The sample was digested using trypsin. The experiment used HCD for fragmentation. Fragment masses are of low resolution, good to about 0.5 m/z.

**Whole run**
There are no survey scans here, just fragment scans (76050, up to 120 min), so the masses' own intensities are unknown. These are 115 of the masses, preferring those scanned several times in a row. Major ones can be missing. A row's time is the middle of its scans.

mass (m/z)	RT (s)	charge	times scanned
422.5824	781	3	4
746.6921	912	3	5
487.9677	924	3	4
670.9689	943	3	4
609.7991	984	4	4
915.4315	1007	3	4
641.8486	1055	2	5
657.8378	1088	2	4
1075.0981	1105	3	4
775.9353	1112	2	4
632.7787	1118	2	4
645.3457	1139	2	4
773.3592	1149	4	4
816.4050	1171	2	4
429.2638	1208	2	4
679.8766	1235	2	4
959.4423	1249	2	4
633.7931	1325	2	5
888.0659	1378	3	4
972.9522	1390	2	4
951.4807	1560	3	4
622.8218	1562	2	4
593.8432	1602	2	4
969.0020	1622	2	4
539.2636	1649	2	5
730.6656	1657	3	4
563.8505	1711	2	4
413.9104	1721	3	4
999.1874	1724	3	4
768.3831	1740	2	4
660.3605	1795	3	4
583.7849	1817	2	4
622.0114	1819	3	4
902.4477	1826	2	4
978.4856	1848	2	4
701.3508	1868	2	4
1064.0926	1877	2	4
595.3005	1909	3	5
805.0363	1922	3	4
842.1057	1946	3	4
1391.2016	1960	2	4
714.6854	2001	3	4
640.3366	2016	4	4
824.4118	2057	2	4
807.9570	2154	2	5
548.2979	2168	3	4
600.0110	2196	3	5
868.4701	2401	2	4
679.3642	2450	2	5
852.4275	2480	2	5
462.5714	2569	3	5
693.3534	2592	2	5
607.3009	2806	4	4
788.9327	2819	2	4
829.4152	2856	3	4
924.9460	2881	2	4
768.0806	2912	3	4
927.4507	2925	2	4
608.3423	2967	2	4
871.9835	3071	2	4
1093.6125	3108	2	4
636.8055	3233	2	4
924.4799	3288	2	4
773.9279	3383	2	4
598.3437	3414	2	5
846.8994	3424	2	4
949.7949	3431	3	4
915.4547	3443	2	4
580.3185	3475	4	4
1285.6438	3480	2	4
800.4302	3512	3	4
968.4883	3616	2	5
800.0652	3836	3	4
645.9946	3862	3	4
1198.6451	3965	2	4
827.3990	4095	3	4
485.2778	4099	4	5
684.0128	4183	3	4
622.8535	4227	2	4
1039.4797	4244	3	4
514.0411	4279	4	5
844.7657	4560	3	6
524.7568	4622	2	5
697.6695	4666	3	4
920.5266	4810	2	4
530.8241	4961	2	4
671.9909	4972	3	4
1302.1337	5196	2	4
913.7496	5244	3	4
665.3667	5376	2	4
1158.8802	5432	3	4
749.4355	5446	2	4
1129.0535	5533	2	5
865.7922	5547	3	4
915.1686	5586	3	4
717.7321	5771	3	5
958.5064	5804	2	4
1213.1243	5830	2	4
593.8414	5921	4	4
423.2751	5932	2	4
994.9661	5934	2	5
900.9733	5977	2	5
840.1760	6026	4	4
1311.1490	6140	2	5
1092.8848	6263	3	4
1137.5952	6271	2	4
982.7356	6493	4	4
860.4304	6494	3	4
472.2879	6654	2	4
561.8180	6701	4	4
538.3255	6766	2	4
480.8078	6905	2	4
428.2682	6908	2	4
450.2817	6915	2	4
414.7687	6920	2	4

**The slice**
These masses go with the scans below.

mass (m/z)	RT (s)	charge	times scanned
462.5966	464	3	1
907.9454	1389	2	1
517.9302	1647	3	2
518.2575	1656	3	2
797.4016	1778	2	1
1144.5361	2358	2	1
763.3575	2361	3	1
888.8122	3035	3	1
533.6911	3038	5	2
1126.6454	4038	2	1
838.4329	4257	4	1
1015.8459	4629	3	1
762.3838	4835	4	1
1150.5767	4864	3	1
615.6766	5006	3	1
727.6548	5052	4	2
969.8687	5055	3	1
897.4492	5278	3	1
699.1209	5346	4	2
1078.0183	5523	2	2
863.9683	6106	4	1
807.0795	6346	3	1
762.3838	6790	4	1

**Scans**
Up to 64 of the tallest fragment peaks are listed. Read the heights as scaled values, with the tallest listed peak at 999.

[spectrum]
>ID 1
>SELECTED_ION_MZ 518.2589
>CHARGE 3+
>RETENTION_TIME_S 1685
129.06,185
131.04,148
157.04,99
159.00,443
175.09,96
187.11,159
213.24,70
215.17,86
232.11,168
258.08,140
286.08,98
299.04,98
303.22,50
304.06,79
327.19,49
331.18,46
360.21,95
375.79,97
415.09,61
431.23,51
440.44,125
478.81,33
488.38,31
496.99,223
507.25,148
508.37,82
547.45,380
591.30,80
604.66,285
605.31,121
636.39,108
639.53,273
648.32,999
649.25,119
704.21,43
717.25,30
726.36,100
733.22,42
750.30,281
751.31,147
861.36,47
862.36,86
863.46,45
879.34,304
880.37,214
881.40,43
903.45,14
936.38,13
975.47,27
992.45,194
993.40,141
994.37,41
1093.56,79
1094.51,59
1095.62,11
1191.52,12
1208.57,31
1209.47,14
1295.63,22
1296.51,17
Proposed sequence: TGVSN(deam)TLENEFKGR (confidence 85%)
Fragment assignments: 175.09 = y1 +R, 232.11 = y2 +G, 360.21 = y3 +K, 507.25 = y4 +F, 636.39 = y5 +E, 750.30 = y6 +N, 375.79 = y6++, 879.34 = y7 +E, 440.44 = y7++, 992.45 = y8 +L, 496.99 = y8++, 1093.56 = y9 +T, 547.45 = y9++, 1208.57 = y10 +N(deam), 604.66 = y10++, 1295.63 = y11 +S, 648.32 = y11++, 726.36 = y13++ +GV, 159.00 = b2 +TG, 258.08 = b3 +V, 157.04 = y1-H2O, 733.22 = y6-NH3, 861.36 = y7-H2O, 862.36 = y7-NH3, 431.23 = y7-H2O++, 975.47 = y8-NH3, 717.25 = y13-H2O++, 327.19 = b4-H2O, 131.04 = a2, 751.31 = y6 iso1, 863.46 = y7-NH3 iso1, 880.37 = y7 iso1, 993.40 = y8 iso1, 1094.51 = y9 iso1, 1209.47 = y10 iso1, 1296.51 = y11 iso1

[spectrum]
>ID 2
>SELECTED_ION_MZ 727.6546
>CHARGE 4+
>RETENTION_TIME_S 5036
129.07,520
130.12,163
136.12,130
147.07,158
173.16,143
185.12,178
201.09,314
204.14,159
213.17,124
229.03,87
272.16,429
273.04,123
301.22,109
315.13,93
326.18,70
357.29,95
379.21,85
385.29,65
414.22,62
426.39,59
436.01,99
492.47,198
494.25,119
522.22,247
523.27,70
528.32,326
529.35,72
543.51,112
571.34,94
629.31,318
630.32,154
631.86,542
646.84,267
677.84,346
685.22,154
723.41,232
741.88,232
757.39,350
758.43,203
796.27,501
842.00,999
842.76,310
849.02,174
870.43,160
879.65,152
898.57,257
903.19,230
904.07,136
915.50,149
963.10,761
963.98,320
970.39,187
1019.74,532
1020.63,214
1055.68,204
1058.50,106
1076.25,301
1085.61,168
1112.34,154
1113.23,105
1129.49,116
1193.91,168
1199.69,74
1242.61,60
Proposed sequence: AEAIHYIGDLVQRTEVELLKTPNLGK (confidence 99%)
Fragment assignments: 147.07 = y1 +K, 204.14 = y2 +G, 528.32 = y5 +PNL, 629.31 = y6 +T, 315.13 = y6++, 757.39 = y7 +K, 379.21 = y7++, 870.43 = y8 +L, 436.01 = y8++, 492.47 = y9++ +L, 1055.68 = y19++, 1112.34 = y20++ +I, 741.88 = y20+++, 1193.91 = y21++ +Y, 796.27 = y21+++, 842.00 = y22+++ +H, 879.65 = y23+++ +I, 903.19 = y24+++ +A, 201.09 = b2 +AE, 272.16 = b3 +A, 385.29 = b4 +I, 522.22 = b5 +H, 970.39 = b9, 849.02 = b15++, 898.57 = b16++ +V, 963.10 = b17++ +E, 1019.74 = b18++ +L, 1076.25 = b19++ +L, 129.07 = y1-H2O, 414.22 = y4-NH3, 173.16 = a2, 494.25 = a5, 646.84 = y17+++ or b12-H2O++, 685.22 = b6 or y18+++, 723.41 = p-H2O++++, 136.12 = immonium Y, 523.27 = b5 iso1, 529.35 = y5 iso1, 630.32 = y6 iso1, 758.43 = y7 iso1

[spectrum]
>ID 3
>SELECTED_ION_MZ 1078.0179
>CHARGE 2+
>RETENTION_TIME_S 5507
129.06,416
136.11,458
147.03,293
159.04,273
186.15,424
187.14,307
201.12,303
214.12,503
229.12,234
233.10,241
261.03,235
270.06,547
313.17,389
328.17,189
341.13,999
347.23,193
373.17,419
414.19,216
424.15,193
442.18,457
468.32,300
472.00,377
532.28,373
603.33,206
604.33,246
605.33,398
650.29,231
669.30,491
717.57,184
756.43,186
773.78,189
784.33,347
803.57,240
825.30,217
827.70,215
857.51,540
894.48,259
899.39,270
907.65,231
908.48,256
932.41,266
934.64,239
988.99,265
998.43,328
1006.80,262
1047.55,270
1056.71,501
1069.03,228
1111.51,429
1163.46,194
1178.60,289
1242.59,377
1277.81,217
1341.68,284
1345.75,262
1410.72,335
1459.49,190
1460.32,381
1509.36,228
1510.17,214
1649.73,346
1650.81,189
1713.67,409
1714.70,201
Proposed sequence: (carb)-PEATPFQVMIVDDHPLM(ox)R (confidence 85%)
Fragment assignments: 532.28 = y4, 669.30 = y5 +H, 784.33 = y6 +D, 899.39 = y7 +D, 998.43 = y8 +V, 1111.51 = y9 +I, 1242.59 = y10 +M, 1341.68 = y11 +V, 1713.67 = y14 +PFQ, 857.51 = y14++, 270.06 = b2 +(carb)-PE, 341.13 = b3 +A, 442.18 = b4 +T, 934.64 = y16-H2O++, 424.15 = b4-H2O, 313.17 = a3, 414.19 = a4, 1069.03 = p-H2O++, 1714.70 = y14 iso1

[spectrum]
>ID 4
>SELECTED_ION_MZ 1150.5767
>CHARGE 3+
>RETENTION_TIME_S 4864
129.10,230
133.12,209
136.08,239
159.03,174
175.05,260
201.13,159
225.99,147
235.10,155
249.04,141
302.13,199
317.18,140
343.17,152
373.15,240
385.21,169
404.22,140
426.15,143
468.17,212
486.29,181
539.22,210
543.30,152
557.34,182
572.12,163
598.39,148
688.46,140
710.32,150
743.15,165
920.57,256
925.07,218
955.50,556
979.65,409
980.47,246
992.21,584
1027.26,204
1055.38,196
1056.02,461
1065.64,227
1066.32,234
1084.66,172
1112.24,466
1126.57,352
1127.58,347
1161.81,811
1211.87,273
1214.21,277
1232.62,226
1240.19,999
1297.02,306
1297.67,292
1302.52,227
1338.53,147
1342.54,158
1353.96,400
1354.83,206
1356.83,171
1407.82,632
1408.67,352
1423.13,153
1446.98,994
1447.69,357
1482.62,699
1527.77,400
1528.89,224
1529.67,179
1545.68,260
Proposed sequence: ATEALAGELDGVVITVPAYFDDAQ(deam)RQGTKDAAR (confidence 40%) or ATEALAGELDGVVITVPAYFDDAQRQ(deam)GTKDAAR (confidence 30%)
Fragment assignments for the leading candidate: 175.05 = y1 +R, 317.18 = y3 +AA, 159.03 = y3++, 1056.02 = y19++, 1112.24 = y20++ +I, 1161.81 = y21++ +V, 1211.87 = y22++ +V, 1240.19 = y23++ +G, 1297.67 = y24++ +D, 1353.96 = y25++ +L, 1446.98 = y27++ +GE, 1482.62 = y28++ +A, 302.13 = b3 +ATE, 373.15 = b4 +A, 486.29 = b5 +L, 557.34 = b6 +A, 743.15 = b8 +GE, 1302.52 = b25++, 543.30 = y5-NH3, 468.17 = b5-H2O, 539.22 = b6-H2O, 136.08 = immonium Y

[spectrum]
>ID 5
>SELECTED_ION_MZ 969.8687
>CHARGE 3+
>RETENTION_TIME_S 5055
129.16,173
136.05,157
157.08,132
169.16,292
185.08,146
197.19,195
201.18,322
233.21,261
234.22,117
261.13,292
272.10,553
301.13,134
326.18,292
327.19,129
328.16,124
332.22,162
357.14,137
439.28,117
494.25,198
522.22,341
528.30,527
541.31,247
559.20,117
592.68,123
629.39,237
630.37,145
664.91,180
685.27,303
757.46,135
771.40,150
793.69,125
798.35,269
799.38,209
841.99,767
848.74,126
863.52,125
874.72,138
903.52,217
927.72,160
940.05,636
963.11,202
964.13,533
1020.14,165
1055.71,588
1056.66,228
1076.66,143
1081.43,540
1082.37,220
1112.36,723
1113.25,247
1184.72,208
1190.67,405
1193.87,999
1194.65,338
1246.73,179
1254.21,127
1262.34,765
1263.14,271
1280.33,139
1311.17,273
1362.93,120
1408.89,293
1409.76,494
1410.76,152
The same neutral mass as scan 2, in a different charge state and at about the same time. Shared peaks include that scan's b17++, y5, y6, y7, y19++, y20++, y21++ and y22+++.
Proposed sequence: AEAIHYIGDLVQRTEVELLKTPNLGK (confidence 99%)
Fragment assignments: 528.30 = y5, 629.39 = y6 +T, 757.46 = y7 +K, 863.52 = y15++, 1055.71 = y19++, 1112.36 = y20++ +I, 1193.87 = y21++ +Y, 1262.34 = y22++ +H, 841.99 = y22+++, 201.18 = b2 +AE, 272.10 = b3 +A, 522.22 = b5 +IH, 685.27 = b6 +Y, 798.35 = b7 +I, 963.11 = b17++, 1190.67 = b21++, 129.16 = y1-H2O, 1184.72 = y21-H2O++, 1409.76 = y25-H2O++, 357.14 = a4, 494.25 = a5, 964.13 = p-H2O+++, 136.05 = immonium Y

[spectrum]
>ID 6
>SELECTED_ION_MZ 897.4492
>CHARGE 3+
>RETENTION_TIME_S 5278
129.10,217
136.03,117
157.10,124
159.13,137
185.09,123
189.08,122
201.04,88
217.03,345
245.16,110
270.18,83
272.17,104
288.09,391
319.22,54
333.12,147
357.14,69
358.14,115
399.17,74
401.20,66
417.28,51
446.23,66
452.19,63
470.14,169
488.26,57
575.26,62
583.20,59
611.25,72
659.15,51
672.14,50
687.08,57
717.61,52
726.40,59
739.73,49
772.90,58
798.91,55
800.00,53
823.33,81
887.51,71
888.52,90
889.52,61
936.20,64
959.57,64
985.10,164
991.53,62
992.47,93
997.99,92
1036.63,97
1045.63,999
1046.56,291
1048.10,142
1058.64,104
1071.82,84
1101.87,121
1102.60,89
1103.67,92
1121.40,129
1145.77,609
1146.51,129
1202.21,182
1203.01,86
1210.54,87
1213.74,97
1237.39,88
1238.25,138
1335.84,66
Proposed sequence: SEALSLPTVRDWTLEDSSQELWK (confidence 99%)
Fragment assignments: 333.12 = y2 +WK, 446.23 = y3 +L, 575.26 = y4 +E, 992.47 = y8, 1121.40 = y9 +E, 1335.84 = y11 +TL, 1045.63 = y17++, 1101.87 = y18++ +L, 1145.77 = y19++ +S, 1202.21 = y20++ +L, 1237.39 = y21++ +A, 217.03 = b2 +SE, 288.09 = b3 +A, 401.20 = b4 +L, 488.26 = b5 +S, 1058.64 = b19++, 129.10 = y1-H2O, 270.18 = b3-H2O, 470.14 = b5-H2O, 583.20 = b6-H2O, 189.08 = a2, 1036.63 = b10-H2O or y17-H2O++, 159.13 = immonium W

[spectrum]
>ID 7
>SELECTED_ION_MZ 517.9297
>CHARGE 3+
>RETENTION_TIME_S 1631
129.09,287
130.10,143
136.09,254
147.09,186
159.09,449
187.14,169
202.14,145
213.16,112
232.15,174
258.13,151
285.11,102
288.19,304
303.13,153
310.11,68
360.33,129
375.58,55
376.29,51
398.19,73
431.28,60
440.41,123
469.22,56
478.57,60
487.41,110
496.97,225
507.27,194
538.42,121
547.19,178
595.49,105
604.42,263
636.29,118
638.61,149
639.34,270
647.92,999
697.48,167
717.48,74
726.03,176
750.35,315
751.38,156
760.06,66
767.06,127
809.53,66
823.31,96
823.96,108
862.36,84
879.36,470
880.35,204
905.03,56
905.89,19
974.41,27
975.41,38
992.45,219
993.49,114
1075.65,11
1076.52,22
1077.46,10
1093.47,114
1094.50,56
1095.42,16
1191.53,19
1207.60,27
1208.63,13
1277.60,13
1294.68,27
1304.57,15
Relative to scan 1, this peptide measures about 0.99 Da lighter. The peaks in common include scan 1's y7++, y8, y8++, y9, y9++, y10++, y11++ and y13++.
Proposed sequence: TGVSNTLENEFKGR (confidence 99%)
Fragment assignments: 232.15 = y2 +GR, 360.33 = y3 +K, 507.27 = y4 +F, 636.29 = y5 +E, 750.35 = y6 +N, 375.58 = y6++, 879.36 = y7 +E, 440.41 = y7++, 992.45 = y8 +L, 496.97 = y8++, 1093.47 = y9 +T, 547.19 = y9++, 1207.60 = y10 +N, 604.42 = y10++, 1294.68 = y11 +S, 647.92 = y11++, 697.48 = y12++ +V, 726.03 = y13++ +G, 159.09 = b2 +TG, 258.13 = b3 +V, 862.36 = y7-NH3, 974.41 = y8-H2O, 975.41 = y8-NH3, 1076.52 = y9-NH3, 538.42 = y9-H2O++, 595.49 = y10-H2O++, 751.38 = y6 iso1, 880.35 = y7 iso1, 993.49 = y8 iso1, 1077.46 = y9-NH3 iso1, 1094.50 = y9 iso1, 1208.63 = y10 iso1

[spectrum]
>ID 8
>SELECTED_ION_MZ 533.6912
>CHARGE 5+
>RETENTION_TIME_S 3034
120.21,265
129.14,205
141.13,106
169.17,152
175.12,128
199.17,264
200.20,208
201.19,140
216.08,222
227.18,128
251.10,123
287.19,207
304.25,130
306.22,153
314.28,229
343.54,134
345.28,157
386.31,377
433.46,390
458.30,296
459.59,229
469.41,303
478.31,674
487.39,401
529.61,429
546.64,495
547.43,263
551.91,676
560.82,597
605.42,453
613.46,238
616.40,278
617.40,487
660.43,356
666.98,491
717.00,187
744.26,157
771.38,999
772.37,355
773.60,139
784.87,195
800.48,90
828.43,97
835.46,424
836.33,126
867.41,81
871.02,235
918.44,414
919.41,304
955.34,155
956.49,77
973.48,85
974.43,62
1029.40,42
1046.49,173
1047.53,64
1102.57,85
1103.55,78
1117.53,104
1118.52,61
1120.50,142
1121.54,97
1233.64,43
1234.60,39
Proposed sequence: LLHQHGISSFLVTNAQFPEEIRK (confidence 99%)
Fragment assignments: 771.38 = y6, 386.31 = y6++, 918.44 = y7 +F, 1046.49 = y8 +Q, 1117.53 = y9 +A, 616.40 = y10++ +N, 478.31 = y12+++ +VT, 660.43 = y17+++, 227.18 = b2 +LL, 973.48 = b9, 487.39 = b9++, 1120.50 = b10 +F, 560.82 = b10++, 1233.64 = b11 +L, 617.40 = b11++, 129.14 = y1-H2O, 1029.40 = y8-NH3, 1102.57 = b10-H2O, 199.17 = a2, 666.98 = y11++ or b12++, 120.21 = immonium F, 772.37 = y6 iso1, 919.41 = y7 iso1, 974.43 = b9 iso1, 1047.53 = y8 iso1, 1118.52 = y9 iso1, 1121.54 = b10 iso1, 1234.60 = b11 iso1

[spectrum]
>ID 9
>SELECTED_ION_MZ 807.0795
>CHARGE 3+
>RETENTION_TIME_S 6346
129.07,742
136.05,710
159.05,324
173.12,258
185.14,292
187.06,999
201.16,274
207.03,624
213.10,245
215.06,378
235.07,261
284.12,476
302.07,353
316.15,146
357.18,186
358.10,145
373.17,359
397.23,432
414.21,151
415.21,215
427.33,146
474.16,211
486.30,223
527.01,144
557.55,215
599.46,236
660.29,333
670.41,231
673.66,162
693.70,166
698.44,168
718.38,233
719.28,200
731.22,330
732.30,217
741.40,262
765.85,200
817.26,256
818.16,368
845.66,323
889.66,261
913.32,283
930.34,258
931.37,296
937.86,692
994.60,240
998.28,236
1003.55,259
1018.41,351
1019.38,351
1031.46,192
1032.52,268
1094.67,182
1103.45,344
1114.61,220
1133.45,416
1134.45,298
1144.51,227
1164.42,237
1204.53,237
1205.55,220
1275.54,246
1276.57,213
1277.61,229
Proposed sequence: DVSIMPFKIIAADN(deam)GDAWVEVK (confidence 90%)
Fragment assignments: 474.16 = y4, 660.29 = y5 +W, 731.22 = y6 +A, 1018.41 = y9 +N(deam)GD, 1133.45 = y10 +D, 1204.53 = y11 +A, 1275.54 = y12 +A, 937.86 = y17++, 1103.45 = y20++ +SIM, 215.06 = b2 +DV, 302.07 = b3 +S, 415.21 = b4 +I, 1031.46 = b9, 1144.51 = b10 +I, 129.07 = y1-H2O, 357.18 = y3-H2O, 599.46 = b11-H2O++, 187.06 = a2, 159.05 = immonium W, 1134.45 = y10 iso1, 1205.55 = y11 iso1, 1276.57 = y12 iso1

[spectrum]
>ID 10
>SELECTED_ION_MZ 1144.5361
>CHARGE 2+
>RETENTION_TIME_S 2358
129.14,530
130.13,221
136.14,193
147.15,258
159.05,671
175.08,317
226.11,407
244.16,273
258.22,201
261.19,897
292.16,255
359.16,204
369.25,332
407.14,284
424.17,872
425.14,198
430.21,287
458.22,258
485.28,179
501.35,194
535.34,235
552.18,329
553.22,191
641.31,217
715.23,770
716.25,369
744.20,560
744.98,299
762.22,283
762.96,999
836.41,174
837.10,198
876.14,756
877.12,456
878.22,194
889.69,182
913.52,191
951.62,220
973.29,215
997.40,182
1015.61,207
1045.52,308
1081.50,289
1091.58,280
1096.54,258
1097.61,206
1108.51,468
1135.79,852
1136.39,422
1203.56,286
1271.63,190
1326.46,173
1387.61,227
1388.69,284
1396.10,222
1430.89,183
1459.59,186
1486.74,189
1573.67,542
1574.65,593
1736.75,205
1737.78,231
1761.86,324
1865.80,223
Proposed sequence: VTWAASLGDRSENADYQYNK (confidence 99%)
Fragment assignments: 147.15 = y1 +K, 261.19 = y2 +N, 424.17 = y3 +Y, 552.18 = y4 +Q, 715.23 = y5 +Y, 1015.61 = y8 +NAD, 837.10 = y14++, 951.62 = y17++ +AAS, 458.22 = b4, 1573.67 = b15, 1736.75 = b16 +Y, 129.14 = y1-H2O, 244.16 = y2-NH3, 407.14 = y3-NH3, 535.34 = y4-NH3, 997.40 = y8-H2O, 369.25 = b3-H2O, 359.16 = a3, 430.21 = a4, 501.35 = a5, 1387.61 = y11 or b13, 1135.79 = p-H2O++, 1136.39 = p-NH3++, 136.14 = immonium Y, 159.05 = immonium W, 425.14 = y3 iso1, 716.25 = y5 iso1, 1574.65 = b15 iso1, 1737.78 = b16 iso1

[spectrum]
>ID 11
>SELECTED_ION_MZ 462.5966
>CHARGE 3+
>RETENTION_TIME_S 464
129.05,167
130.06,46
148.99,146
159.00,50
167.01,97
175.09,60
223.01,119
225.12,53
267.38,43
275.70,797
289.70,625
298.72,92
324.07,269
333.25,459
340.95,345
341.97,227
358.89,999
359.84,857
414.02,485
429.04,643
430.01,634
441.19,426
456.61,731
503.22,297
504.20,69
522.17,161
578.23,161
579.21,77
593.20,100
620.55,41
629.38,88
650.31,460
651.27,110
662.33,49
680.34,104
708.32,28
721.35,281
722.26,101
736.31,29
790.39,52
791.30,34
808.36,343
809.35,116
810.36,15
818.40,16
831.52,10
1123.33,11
Proposed sequence: NRGLHSAFTVRK (confidence 99%)
Fragment assignments: 503.22 = y4, 650.31 = y5 +F, 721.35 = y6 +A, 808.36 = y7 +S, 441.19 = b4, 578.23 = b5 +H, 289.70 = b5++, 333.25 = b6++ +S, 736.31 = b7 +A, 620.55 = b11++, 414.02 = b11+++, 129.05 = y1-H2O, 790.39 = y7-H2O, 324.07 = b6-H2O++, 708.32 = a7, 456.61 = p-H2O+++, 504.20 = y4 iso1, 579.21 = b5 iso1, 651.27 = y5 iso1, 722.26 = y6 iso1, 791.30 = y7-H2O iso1, 809.35 = y7 iso1

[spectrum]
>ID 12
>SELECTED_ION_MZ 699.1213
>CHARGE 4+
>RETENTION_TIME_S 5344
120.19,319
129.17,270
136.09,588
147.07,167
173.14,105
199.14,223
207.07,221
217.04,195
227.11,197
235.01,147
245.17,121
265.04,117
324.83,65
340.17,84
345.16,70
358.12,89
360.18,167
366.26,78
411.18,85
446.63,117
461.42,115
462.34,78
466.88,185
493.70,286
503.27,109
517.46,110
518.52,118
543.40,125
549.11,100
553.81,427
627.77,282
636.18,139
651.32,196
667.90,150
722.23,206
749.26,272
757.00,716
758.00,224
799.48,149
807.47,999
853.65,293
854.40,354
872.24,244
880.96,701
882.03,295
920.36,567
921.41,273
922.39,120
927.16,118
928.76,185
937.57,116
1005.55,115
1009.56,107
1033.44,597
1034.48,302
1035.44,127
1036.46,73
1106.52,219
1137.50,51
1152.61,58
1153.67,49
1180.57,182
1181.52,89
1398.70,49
Proposed sequence: YAGERVMLLFTNPTDVERLVEGGVK (confidence 50%) or YAGERVMLLFTNPTDVERIVEGGVK (confidence 50%)
Fragment assignments for the leading candidate: 147.07 = y1 +K, 360.18 = y4 +GGV, 245.17 = y5++ +E, 493.70 = y9++, 543.40 = y10++ +V, 651.32 = y12++ +TD, 1398.70 = y13 +P, 757.00 = y14++ +N, 807.47 = y15++ +T, 880.96 = y16++ +F, 937.57 = y17++ +L, 235.01 = b2 +YA, 920.36 = b8, 1033.44 = b9 +L, 517.46 = b9++, 1180.57 = b10 +F, 217.04 = b2-H2O, 207.07 = a2, 549.11 = a5, 1005.55 = a9, 1152.61 = a10, 120.19 = immonium F, 136.09 = immonium Y, 921.41 = b8 iso1, 1034.48 = b9 iso1, 1181.52 = b10 iso1

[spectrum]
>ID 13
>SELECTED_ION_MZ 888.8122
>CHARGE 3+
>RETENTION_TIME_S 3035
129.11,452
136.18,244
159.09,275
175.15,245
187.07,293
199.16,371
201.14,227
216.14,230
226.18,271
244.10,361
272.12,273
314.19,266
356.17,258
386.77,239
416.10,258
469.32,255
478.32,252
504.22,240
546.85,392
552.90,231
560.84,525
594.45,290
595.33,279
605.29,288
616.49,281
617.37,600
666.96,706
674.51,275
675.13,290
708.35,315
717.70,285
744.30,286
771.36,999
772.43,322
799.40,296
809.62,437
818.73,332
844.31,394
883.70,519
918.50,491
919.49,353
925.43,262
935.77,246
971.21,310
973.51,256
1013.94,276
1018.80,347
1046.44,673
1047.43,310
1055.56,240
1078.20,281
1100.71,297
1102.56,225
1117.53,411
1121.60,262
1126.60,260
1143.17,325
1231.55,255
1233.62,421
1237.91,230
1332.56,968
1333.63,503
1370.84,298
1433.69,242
Same neutral mass as scan 8, in a different charge state and at about the same time. The peaks in common include scan 8's b10++, b11, b11++, y6, y7, y8, y9 and y10++.
Proposed sequence: LLHQHGISSFLVTNAQFPEEIRK (confidence 99%)
Fragment assignments: 416.10 = y3 +IRK, 674.51 = y5 +EE, 771.36 = y6 +P, 918.50 = y7 +F, 1046.44 = y8 +Q, 1117.53 = y9 +A, 1231.55 = y10 +N, 616.49 = y10++, 1018.80 = y18++, 799.40 = b7, 973.51 = b9 +SS, 560.84 = b10++ +F, 1233.62 = b11 +L, 617.37 = b11++, 1433.69 = b13 +VT, 717.70 = b13++, 129.11 = y1-H2O, 1078.20 = y19-H2O++, 1102.56 = b10-H2O, 199.16 = a2, 666.96 = y11++ or b12++, 1332.56 = y11 or b12, 772.43 = y6 iso1, 919.49 = y7 iso1, 1047.43 = y8 iso1

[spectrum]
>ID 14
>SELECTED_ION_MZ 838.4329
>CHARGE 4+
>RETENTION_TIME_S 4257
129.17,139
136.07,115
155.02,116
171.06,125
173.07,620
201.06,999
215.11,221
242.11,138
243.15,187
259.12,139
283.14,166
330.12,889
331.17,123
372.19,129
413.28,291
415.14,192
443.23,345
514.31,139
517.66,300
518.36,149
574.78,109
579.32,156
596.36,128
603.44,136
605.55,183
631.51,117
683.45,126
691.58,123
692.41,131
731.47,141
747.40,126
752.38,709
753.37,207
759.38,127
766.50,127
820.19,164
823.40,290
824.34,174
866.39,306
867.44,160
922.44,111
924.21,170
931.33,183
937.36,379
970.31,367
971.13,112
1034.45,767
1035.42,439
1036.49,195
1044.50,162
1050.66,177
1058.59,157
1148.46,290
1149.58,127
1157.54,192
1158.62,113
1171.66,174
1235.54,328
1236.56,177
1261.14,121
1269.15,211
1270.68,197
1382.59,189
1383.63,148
Proposed sequence: AEEIVASNPEK(me3)YLLLQQFSNPANPEIHEK (confidence 80%)
Fragment assignments: 413.28 = y3 +HEK, 752.38 = y6 +PEI, 866.39 = y7 +N, 937.36 = y8 +A, 1034.45 = y9 +P, 517.66 = y9++, 1148.46 = y10 +N, 574.78 = y10++, 1235.54 = y11 +S, 1382.59 = y12 +F, 820.19 = y14++ +QQ, 1269.15 = y21++, 970.31 = y25+++, 201.06 = b2 +AE, 330.12 = b3 +E, 443.23 = b4 +I, 1058.59 = b18++, 259.12 = y2-NH3, 173.07 = a2, 415.14 = a4, 136.07 = immonium Y, 753.37 = y6 iso1, 867.44 = y7 iso1, 1035.42 = y9 iso1, 1149.58 = y10 iso1, 1236.56 = y11 iso1, 1383.63 = y12 iso1

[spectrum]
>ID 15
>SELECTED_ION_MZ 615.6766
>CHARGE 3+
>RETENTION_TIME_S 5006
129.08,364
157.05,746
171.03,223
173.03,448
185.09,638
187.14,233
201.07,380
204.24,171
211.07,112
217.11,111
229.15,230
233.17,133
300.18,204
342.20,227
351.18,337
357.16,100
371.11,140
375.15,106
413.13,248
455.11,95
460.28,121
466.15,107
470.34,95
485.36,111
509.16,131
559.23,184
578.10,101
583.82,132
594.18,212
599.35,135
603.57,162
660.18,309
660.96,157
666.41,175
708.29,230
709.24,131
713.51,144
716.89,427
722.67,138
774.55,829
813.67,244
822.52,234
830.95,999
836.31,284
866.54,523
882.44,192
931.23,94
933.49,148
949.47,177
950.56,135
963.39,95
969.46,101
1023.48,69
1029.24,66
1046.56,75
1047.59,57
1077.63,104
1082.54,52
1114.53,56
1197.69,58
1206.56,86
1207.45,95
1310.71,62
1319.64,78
Proposed sequence: LALDLLEQIKNGADFGK (confidence 99%)
Fragment assignments: 204.24 = y2 +GK, 351.18 = y3 +F, 466.15 = y4 +D, 594.18 = y6 +GA, 708.29 = y7 +N, 836.31 = y8 +K, 949.47 = y9 +I, 1077.63 = y10 +Q, 1206.56 = y11 +E, 1319.64 = y12 +L, 660.18 = y12++, 716.89 = y13++ +L, 774.55 = y14++ +D, 830.95 = y15++ +L, 866.54 = y16++ +A, 578.10 = y16+++, 185.09 = b2 +LA, 413.13 = b4 +LD, 129.08 = y1-H2O, 187.14 = y2-NH3, 157.05 = a2, 709.24 = y7 iso1, 950.56 = y9 iso1

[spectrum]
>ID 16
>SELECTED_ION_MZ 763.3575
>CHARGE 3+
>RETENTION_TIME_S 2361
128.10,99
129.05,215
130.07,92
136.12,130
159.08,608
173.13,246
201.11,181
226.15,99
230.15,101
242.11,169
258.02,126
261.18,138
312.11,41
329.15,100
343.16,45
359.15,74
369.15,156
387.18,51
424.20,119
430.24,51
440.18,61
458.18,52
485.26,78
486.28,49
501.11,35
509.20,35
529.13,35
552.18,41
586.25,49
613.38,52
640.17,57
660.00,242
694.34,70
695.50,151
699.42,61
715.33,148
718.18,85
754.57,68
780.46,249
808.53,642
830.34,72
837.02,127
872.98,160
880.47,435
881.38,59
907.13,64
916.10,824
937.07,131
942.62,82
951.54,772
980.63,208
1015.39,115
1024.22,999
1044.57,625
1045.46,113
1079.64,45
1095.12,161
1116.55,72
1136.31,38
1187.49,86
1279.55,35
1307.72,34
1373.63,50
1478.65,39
The same neutral mass as scan 10, at another charge and at about the same time. The peaks in common include that scan's b4, y2, y3, y4, y5, y8, y14++ and y17++.
Proposed sequence: VTWAASLGDRSENADYQYNK (confidence 99%)
Fragment assignments: 261.18 = y2 +NK, 424.20 = y3 +Y, 552.18 = y4 +Q, 715.33 = y5 +Y, 830.34 = y6 +D, 1015.39 = y8 +NA, 780.46 = y13++, 837.02 = y14++ +L, 880.47 = y15++ +S, 916.10 = y16++ +A, 951.54 = y17++ +A, 1044.57 = y18++ +W, 1095.12 = y19++ +T, 201.11 = b2 +VT, 387.18 = b3 +W, 458.18 = b4 +A, 129.05 = y1-H2O, 907.13 = y16-H2O++, 942.62 = y17-H2O++, 369.15 = b3-H2O, 440.18 = b4-H2O, 173.13 = a2, 359.15 = a3, 430.24 = a4, 136.12 = immonium Y, 159.08 = immonium W

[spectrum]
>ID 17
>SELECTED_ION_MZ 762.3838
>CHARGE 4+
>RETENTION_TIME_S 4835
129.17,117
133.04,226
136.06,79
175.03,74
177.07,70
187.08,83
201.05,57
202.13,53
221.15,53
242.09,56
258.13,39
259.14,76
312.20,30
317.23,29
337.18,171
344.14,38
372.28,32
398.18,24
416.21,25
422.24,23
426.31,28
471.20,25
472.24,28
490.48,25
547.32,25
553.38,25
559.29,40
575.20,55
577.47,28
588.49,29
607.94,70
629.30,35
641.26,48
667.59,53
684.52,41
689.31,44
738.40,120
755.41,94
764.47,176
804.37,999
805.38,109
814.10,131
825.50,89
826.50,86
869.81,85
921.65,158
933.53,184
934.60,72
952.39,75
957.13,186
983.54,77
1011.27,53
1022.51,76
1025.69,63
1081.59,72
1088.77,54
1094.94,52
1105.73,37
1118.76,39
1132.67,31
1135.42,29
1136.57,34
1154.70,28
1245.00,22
Proposed sequence: GNYHSVSITINATHIEQVETLYEELGK selected as M+1 (confidence 60%) or GNYHSVSITIN(deam)ATHIEQVETLYEELGK (confidence 20%)
Fragment assignments for the leading candidate: 575.20 = y5, 738.40 = y6 +Y, 426.31 = y7++ +L, 952.39 = y8 +T, 1081.59 = y9 +E, 472.24 = b4, 559.29 = b5 +S, 869.81 = b16++, 933.53 = b17++ +Q, 1154.70 = b21++, 129.17 = y1-H2O, 187.08 = y2-NH3, 921.65 = y16-H2O++, 641.26 = b6-NH3, 136.06 = immonium Y

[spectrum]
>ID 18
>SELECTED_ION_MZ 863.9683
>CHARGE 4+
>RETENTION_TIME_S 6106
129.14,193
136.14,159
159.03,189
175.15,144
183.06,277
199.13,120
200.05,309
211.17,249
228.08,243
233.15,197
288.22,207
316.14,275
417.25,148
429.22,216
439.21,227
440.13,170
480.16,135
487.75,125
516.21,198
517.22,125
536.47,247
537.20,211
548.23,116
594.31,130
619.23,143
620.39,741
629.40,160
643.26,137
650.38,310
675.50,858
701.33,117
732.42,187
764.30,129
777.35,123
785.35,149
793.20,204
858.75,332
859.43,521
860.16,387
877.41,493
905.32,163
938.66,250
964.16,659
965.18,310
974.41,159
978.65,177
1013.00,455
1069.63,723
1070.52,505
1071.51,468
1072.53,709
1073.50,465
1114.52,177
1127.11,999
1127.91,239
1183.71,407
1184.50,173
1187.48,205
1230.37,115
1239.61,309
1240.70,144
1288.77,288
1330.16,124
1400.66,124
Proposed sequence: not identified

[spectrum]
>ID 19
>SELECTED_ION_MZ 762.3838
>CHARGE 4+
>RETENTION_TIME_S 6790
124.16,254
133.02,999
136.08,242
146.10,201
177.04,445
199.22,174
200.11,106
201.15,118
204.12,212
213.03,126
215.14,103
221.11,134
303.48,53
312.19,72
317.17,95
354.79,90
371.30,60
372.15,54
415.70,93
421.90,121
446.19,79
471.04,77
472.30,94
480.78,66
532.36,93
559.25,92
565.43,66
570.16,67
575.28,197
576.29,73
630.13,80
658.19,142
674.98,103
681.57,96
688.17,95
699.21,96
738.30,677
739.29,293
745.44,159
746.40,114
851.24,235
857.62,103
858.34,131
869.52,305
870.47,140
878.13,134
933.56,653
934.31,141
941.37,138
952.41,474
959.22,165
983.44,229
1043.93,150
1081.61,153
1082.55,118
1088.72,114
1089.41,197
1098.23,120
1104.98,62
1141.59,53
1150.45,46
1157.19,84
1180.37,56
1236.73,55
Proposed sequence: GNYHSVSITINATHIEQVETLYEELGK selected as M+1 (confidence 85%)
Fragment assignments: 204.12 = y2 +GK, 317.17 = y3 +L, 446.19 = y4 +E, 575.28 = y5 +E, 738.30 = y6 +Y, 851.24 = y7 +L, 952.41 = y8 +T, 1081.61 = y9 +E, 1180.37 = y10 +V, 1043.93 = y18++, 472.30 = b4, 559.25 = b5 +S, 658.19 = b6 +V, 745.44 = b7 +S, 858.34 = b8 +I, 869.52 = b16++, 933.56 = b17++ +Q, 983.44 = b18++ +V, 1098.23 = b20++ +ET, 941.37 = b9-H2O, 959.22 = b9 or y25+++, 136.08 = immonium Y, 576.29 = y5 iso1, 739.29 = y6 iso1, 1082.55 = y9 iso1

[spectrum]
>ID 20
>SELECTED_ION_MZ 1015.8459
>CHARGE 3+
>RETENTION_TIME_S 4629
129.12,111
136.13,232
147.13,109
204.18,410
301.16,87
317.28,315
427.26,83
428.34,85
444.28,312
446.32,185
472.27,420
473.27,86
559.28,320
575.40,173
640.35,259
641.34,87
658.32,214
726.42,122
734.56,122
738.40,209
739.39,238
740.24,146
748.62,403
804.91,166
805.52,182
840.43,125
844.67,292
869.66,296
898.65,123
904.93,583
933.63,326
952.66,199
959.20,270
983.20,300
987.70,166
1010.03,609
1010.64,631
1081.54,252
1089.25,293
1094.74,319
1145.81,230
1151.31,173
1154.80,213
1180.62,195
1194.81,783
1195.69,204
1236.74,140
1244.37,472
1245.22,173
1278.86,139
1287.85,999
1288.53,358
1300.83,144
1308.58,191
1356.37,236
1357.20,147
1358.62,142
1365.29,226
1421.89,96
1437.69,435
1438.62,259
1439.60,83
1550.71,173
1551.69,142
Proposed sequence: GNYHSVSITINATHIEQVETLYEELGK (confidence 99%)
Fragment assignments: 147.13 = y1 +K, 204.18 = y2 +G, 317.28 = y3 +L, 446.32 = y4 +E, 575.40 = y5 +E, 738.40 = y6 +Y, 952.66 = y8 +TL, 1081.54 = y9 +E, 1180.62 = y10 +V, 1308.58 = y11 +Q, 1550.71 = y13 +IE, 844.67 = y14++ +H, 987.70 = y17++ +NAT, 1094.74 = y19++ +TI, 1151.31 = y20++ +I, 1194.81 = y21++ +S, 1244.37 = y22++ +V, 1287.85 = y23++ +S, 959.20 = y25+++ +YH, 472.27 = b4, 559.28 = b5 +S, 658.32 = b6 +V, 1358.62 = b13, 748.62 = b14++ +H, 804.91 = b15++ +I, 869.66 = b16++ +E, 933.63 = b17++ +Q, 983.20 = b18++ +V, 1154.80 = b21++ +ETL, 1300.83 = b23++ +YE, 1365.29 = b24++ +E, 1421.89 = b25++ +L, 129.12 = y1-H2O, 428.34 = y4-H2O, 1278.86 = y23-H2O++, 640.35 = b6-H2O, 840.43 = b8-H2O, 739.39 = b14-H2O++, 1089.25 = b20-H2O++, 1145.81 = b21-H2O++, 444.28 = a4, 1356.37 = y24++ or b24-H2O++, 1437.69 = y12 or y25++, 1010.03 = p-H2O+++, 136.13 = immonium Y, 473.27 = b4 iso1, 1551.69 = y13 iso1

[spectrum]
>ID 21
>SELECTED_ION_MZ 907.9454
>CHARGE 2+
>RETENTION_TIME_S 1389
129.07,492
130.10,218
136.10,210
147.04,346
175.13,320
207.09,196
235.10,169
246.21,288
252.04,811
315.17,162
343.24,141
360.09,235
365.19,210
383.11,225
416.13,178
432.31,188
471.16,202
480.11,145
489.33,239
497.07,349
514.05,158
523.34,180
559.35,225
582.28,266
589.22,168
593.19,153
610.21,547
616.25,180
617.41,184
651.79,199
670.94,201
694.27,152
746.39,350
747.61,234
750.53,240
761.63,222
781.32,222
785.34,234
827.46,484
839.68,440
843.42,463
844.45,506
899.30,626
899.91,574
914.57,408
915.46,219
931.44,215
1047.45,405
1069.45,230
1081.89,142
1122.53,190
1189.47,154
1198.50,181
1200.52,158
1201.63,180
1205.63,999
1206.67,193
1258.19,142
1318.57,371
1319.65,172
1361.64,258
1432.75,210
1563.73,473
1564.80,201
Proposed sequence: HNMNIGTWDEKGSVVK (confidence 99%)
Fragment assignments: 147.04 = y1 +K, 246.21 = y2 +V, 432.31 = y4 +SV, 489.33 = y5 +G, 617.41 = y6 +K, 746.39 = y7 +E, 1047.45 = y9 +WD, 1205.63 = y11 +GT, 1318.57 = y12 +I, 1432.75 = y13 +N, 1563.73 = y14 +M, 839.68 = y15++ +N, 252.04 = b2 +HN, 383.11 = b3 +M, 497.07 = b4 +N, 610.21 = b5 +I, 1069.45 = b9, 1198.50 = b10 +E, 785.34 = b14++, 129.07 = y1-H2O, 471.16 = y5-H2O, 235.10 = b2-NH3, 480.11 = b4-NH3, 593.19 = b5-NH3, 582.28 = a5, 899.30 = p-H2O++, 899.91 = p-NH3++, 1206.67 = y11 iso1, 1319.65 = y12 iso1, 1564.80 = y14 iso1

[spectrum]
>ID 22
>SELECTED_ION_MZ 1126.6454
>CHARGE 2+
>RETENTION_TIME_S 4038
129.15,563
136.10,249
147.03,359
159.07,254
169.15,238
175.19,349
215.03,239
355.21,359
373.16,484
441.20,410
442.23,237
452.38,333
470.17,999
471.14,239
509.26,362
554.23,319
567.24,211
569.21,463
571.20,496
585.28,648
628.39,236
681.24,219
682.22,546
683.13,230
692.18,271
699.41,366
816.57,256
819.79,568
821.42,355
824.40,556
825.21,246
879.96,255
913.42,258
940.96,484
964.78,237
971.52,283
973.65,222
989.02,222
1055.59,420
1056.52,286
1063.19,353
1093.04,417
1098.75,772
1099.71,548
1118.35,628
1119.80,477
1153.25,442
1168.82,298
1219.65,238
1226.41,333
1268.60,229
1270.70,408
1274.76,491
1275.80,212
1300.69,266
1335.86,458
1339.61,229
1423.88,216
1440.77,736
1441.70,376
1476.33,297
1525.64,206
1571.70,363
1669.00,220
Proposed sequence: KLLDN(deam)AAADLAAISGQKPLITK (confidence 95%)
Fragment assignments: 147.03 = y1 +K, 571.20 = y5, 699.41 = y6 +K, 971.52 = y9 +SGQ, 1226.41 = y12 +AAI, 1339.61 = y13 +L, 1525.64 = y15 +AD, 355.21 = b3 +KLL, 470.17 = b4 +D, 585.28 = b5 +N(deam), 913.42 = b9, 129.15 = y1-H2O, 681.24 = y6-H2O, 567.24 = b5-H2O, 628.39 = a6, 471.14 = b4 iso1

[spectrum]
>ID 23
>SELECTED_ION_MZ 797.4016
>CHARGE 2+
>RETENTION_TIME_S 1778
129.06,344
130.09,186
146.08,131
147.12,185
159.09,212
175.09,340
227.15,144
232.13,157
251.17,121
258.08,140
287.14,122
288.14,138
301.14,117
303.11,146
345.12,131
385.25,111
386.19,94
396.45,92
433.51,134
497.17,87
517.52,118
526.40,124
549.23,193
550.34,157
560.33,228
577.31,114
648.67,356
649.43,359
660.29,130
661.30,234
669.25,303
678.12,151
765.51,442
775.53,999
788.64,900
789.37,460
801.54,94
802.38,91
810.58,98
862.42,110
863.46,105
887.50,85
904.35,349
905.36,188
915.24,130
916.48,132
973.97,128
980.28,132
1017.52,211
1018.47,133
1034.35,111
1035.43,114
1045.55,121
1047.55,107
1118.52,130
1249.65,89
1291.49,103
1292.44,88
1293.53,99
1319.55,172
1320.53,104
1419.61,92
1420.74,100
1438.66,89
Against scan 7, this peptide measures about 42.02 Da heavier. The peaks in common include scan 7's b2, b3 and y2. Shifted by that mass, divided by the ion's charge: that scan's y4 to 549.23, y10 to 1249.65, y11++ to 669.25.
Proposed sequence: TGVSNTLENEFK(ac)GR (confidence 85%)
Fragment assignments: 175.09 = y1 +R, 232.13 = y2 +G, 549.23 = y4 +FK(ac), 1249.65 = y10, 669.25 = y11++ +S, 159.09 = b2 +TG, 258.08 = b3 +V, 345.12 = b4 +S, 560.33 = b6 +NT, 916.48 = b9 +LEN, 1045.55 = b10 +E, 1419.61 = b13 +FK(ac)G, 385.25 = y3-NH3, 660.29 = y5-H2O, 661.30 = y5-NH3, 904.35 = y7-NH3, 1017.52 = y8-NH3, 1118.52 = y9-NH3, 1319.55 = y11-NH3, 788.64 = p-H2O++, 789.37 = p-NH3++, 905.36 = y7-NH3 iso1, 1018.47 = y8-NH3 iso1, 1320.53 = y11-NH3 iso1, 1420.74 = b13 iso1

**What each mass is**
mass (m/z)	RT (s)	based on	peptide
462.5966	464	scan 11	NRGLHSAFTVRK
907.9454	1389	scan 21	HNMNIGTWDEKGSVVK
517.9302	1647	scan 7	TGVSNTLENEFKGR
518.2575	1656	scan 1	TGVSN(deam)TLENEFKGR
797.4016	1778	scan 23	TGVSNTLENEFK(ac)GR
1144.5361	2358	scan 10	VTWAASLGDRSENADYQYNK
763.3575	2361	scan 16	VTWAASLGDRSENADYQYNK
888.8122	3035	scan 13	LLHQHGISSFLVTNAQFPEEIRK
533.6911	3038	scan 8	LLHQHGISSFLVTNAQFPEEIRK
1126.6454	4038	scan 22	KLLDN(deam)AAADLAAISGQKPLITK
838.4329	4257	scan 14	AEEIVASNPEK(me3)YLLLQQFSNPANPEIHEK (uncertain)
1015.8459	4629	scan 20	GNYHSVSITINATHIEQVETLYEELGK
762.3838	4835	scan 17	GNYHSVSITINATHIEQVETLYEELGK selected as M+1 (uncertain)
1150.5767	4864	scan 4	ATEALAGELDGVVITVPAYFDDAQ(deam)RQGTKDAAR (only a guess)
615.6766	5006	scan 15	LALDLLEQIKNGADFGK
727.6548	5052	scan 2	AEAIHYIGDLVQRTEVELLKTPNLGK
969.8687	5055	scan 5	AEAIHYIGDLVQRTEVELLKTPNLGK
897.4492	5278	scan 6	SEALSLPTVRDWTLEDSSQELWK
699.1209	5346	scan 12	YAGERVMLLFTNPTDVERLVEGGVK (I or L uncertain)
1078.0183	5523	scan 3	(carb)-PEATPFQVMIVDDHPLM(ox)R
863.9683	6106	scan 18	no label
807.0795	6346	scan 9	DVSIMPFKIIAADN(deam)GDAWVEVK
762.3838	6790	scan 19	GNYHSVSITINATHIEQVETLYEELGK selected as M+1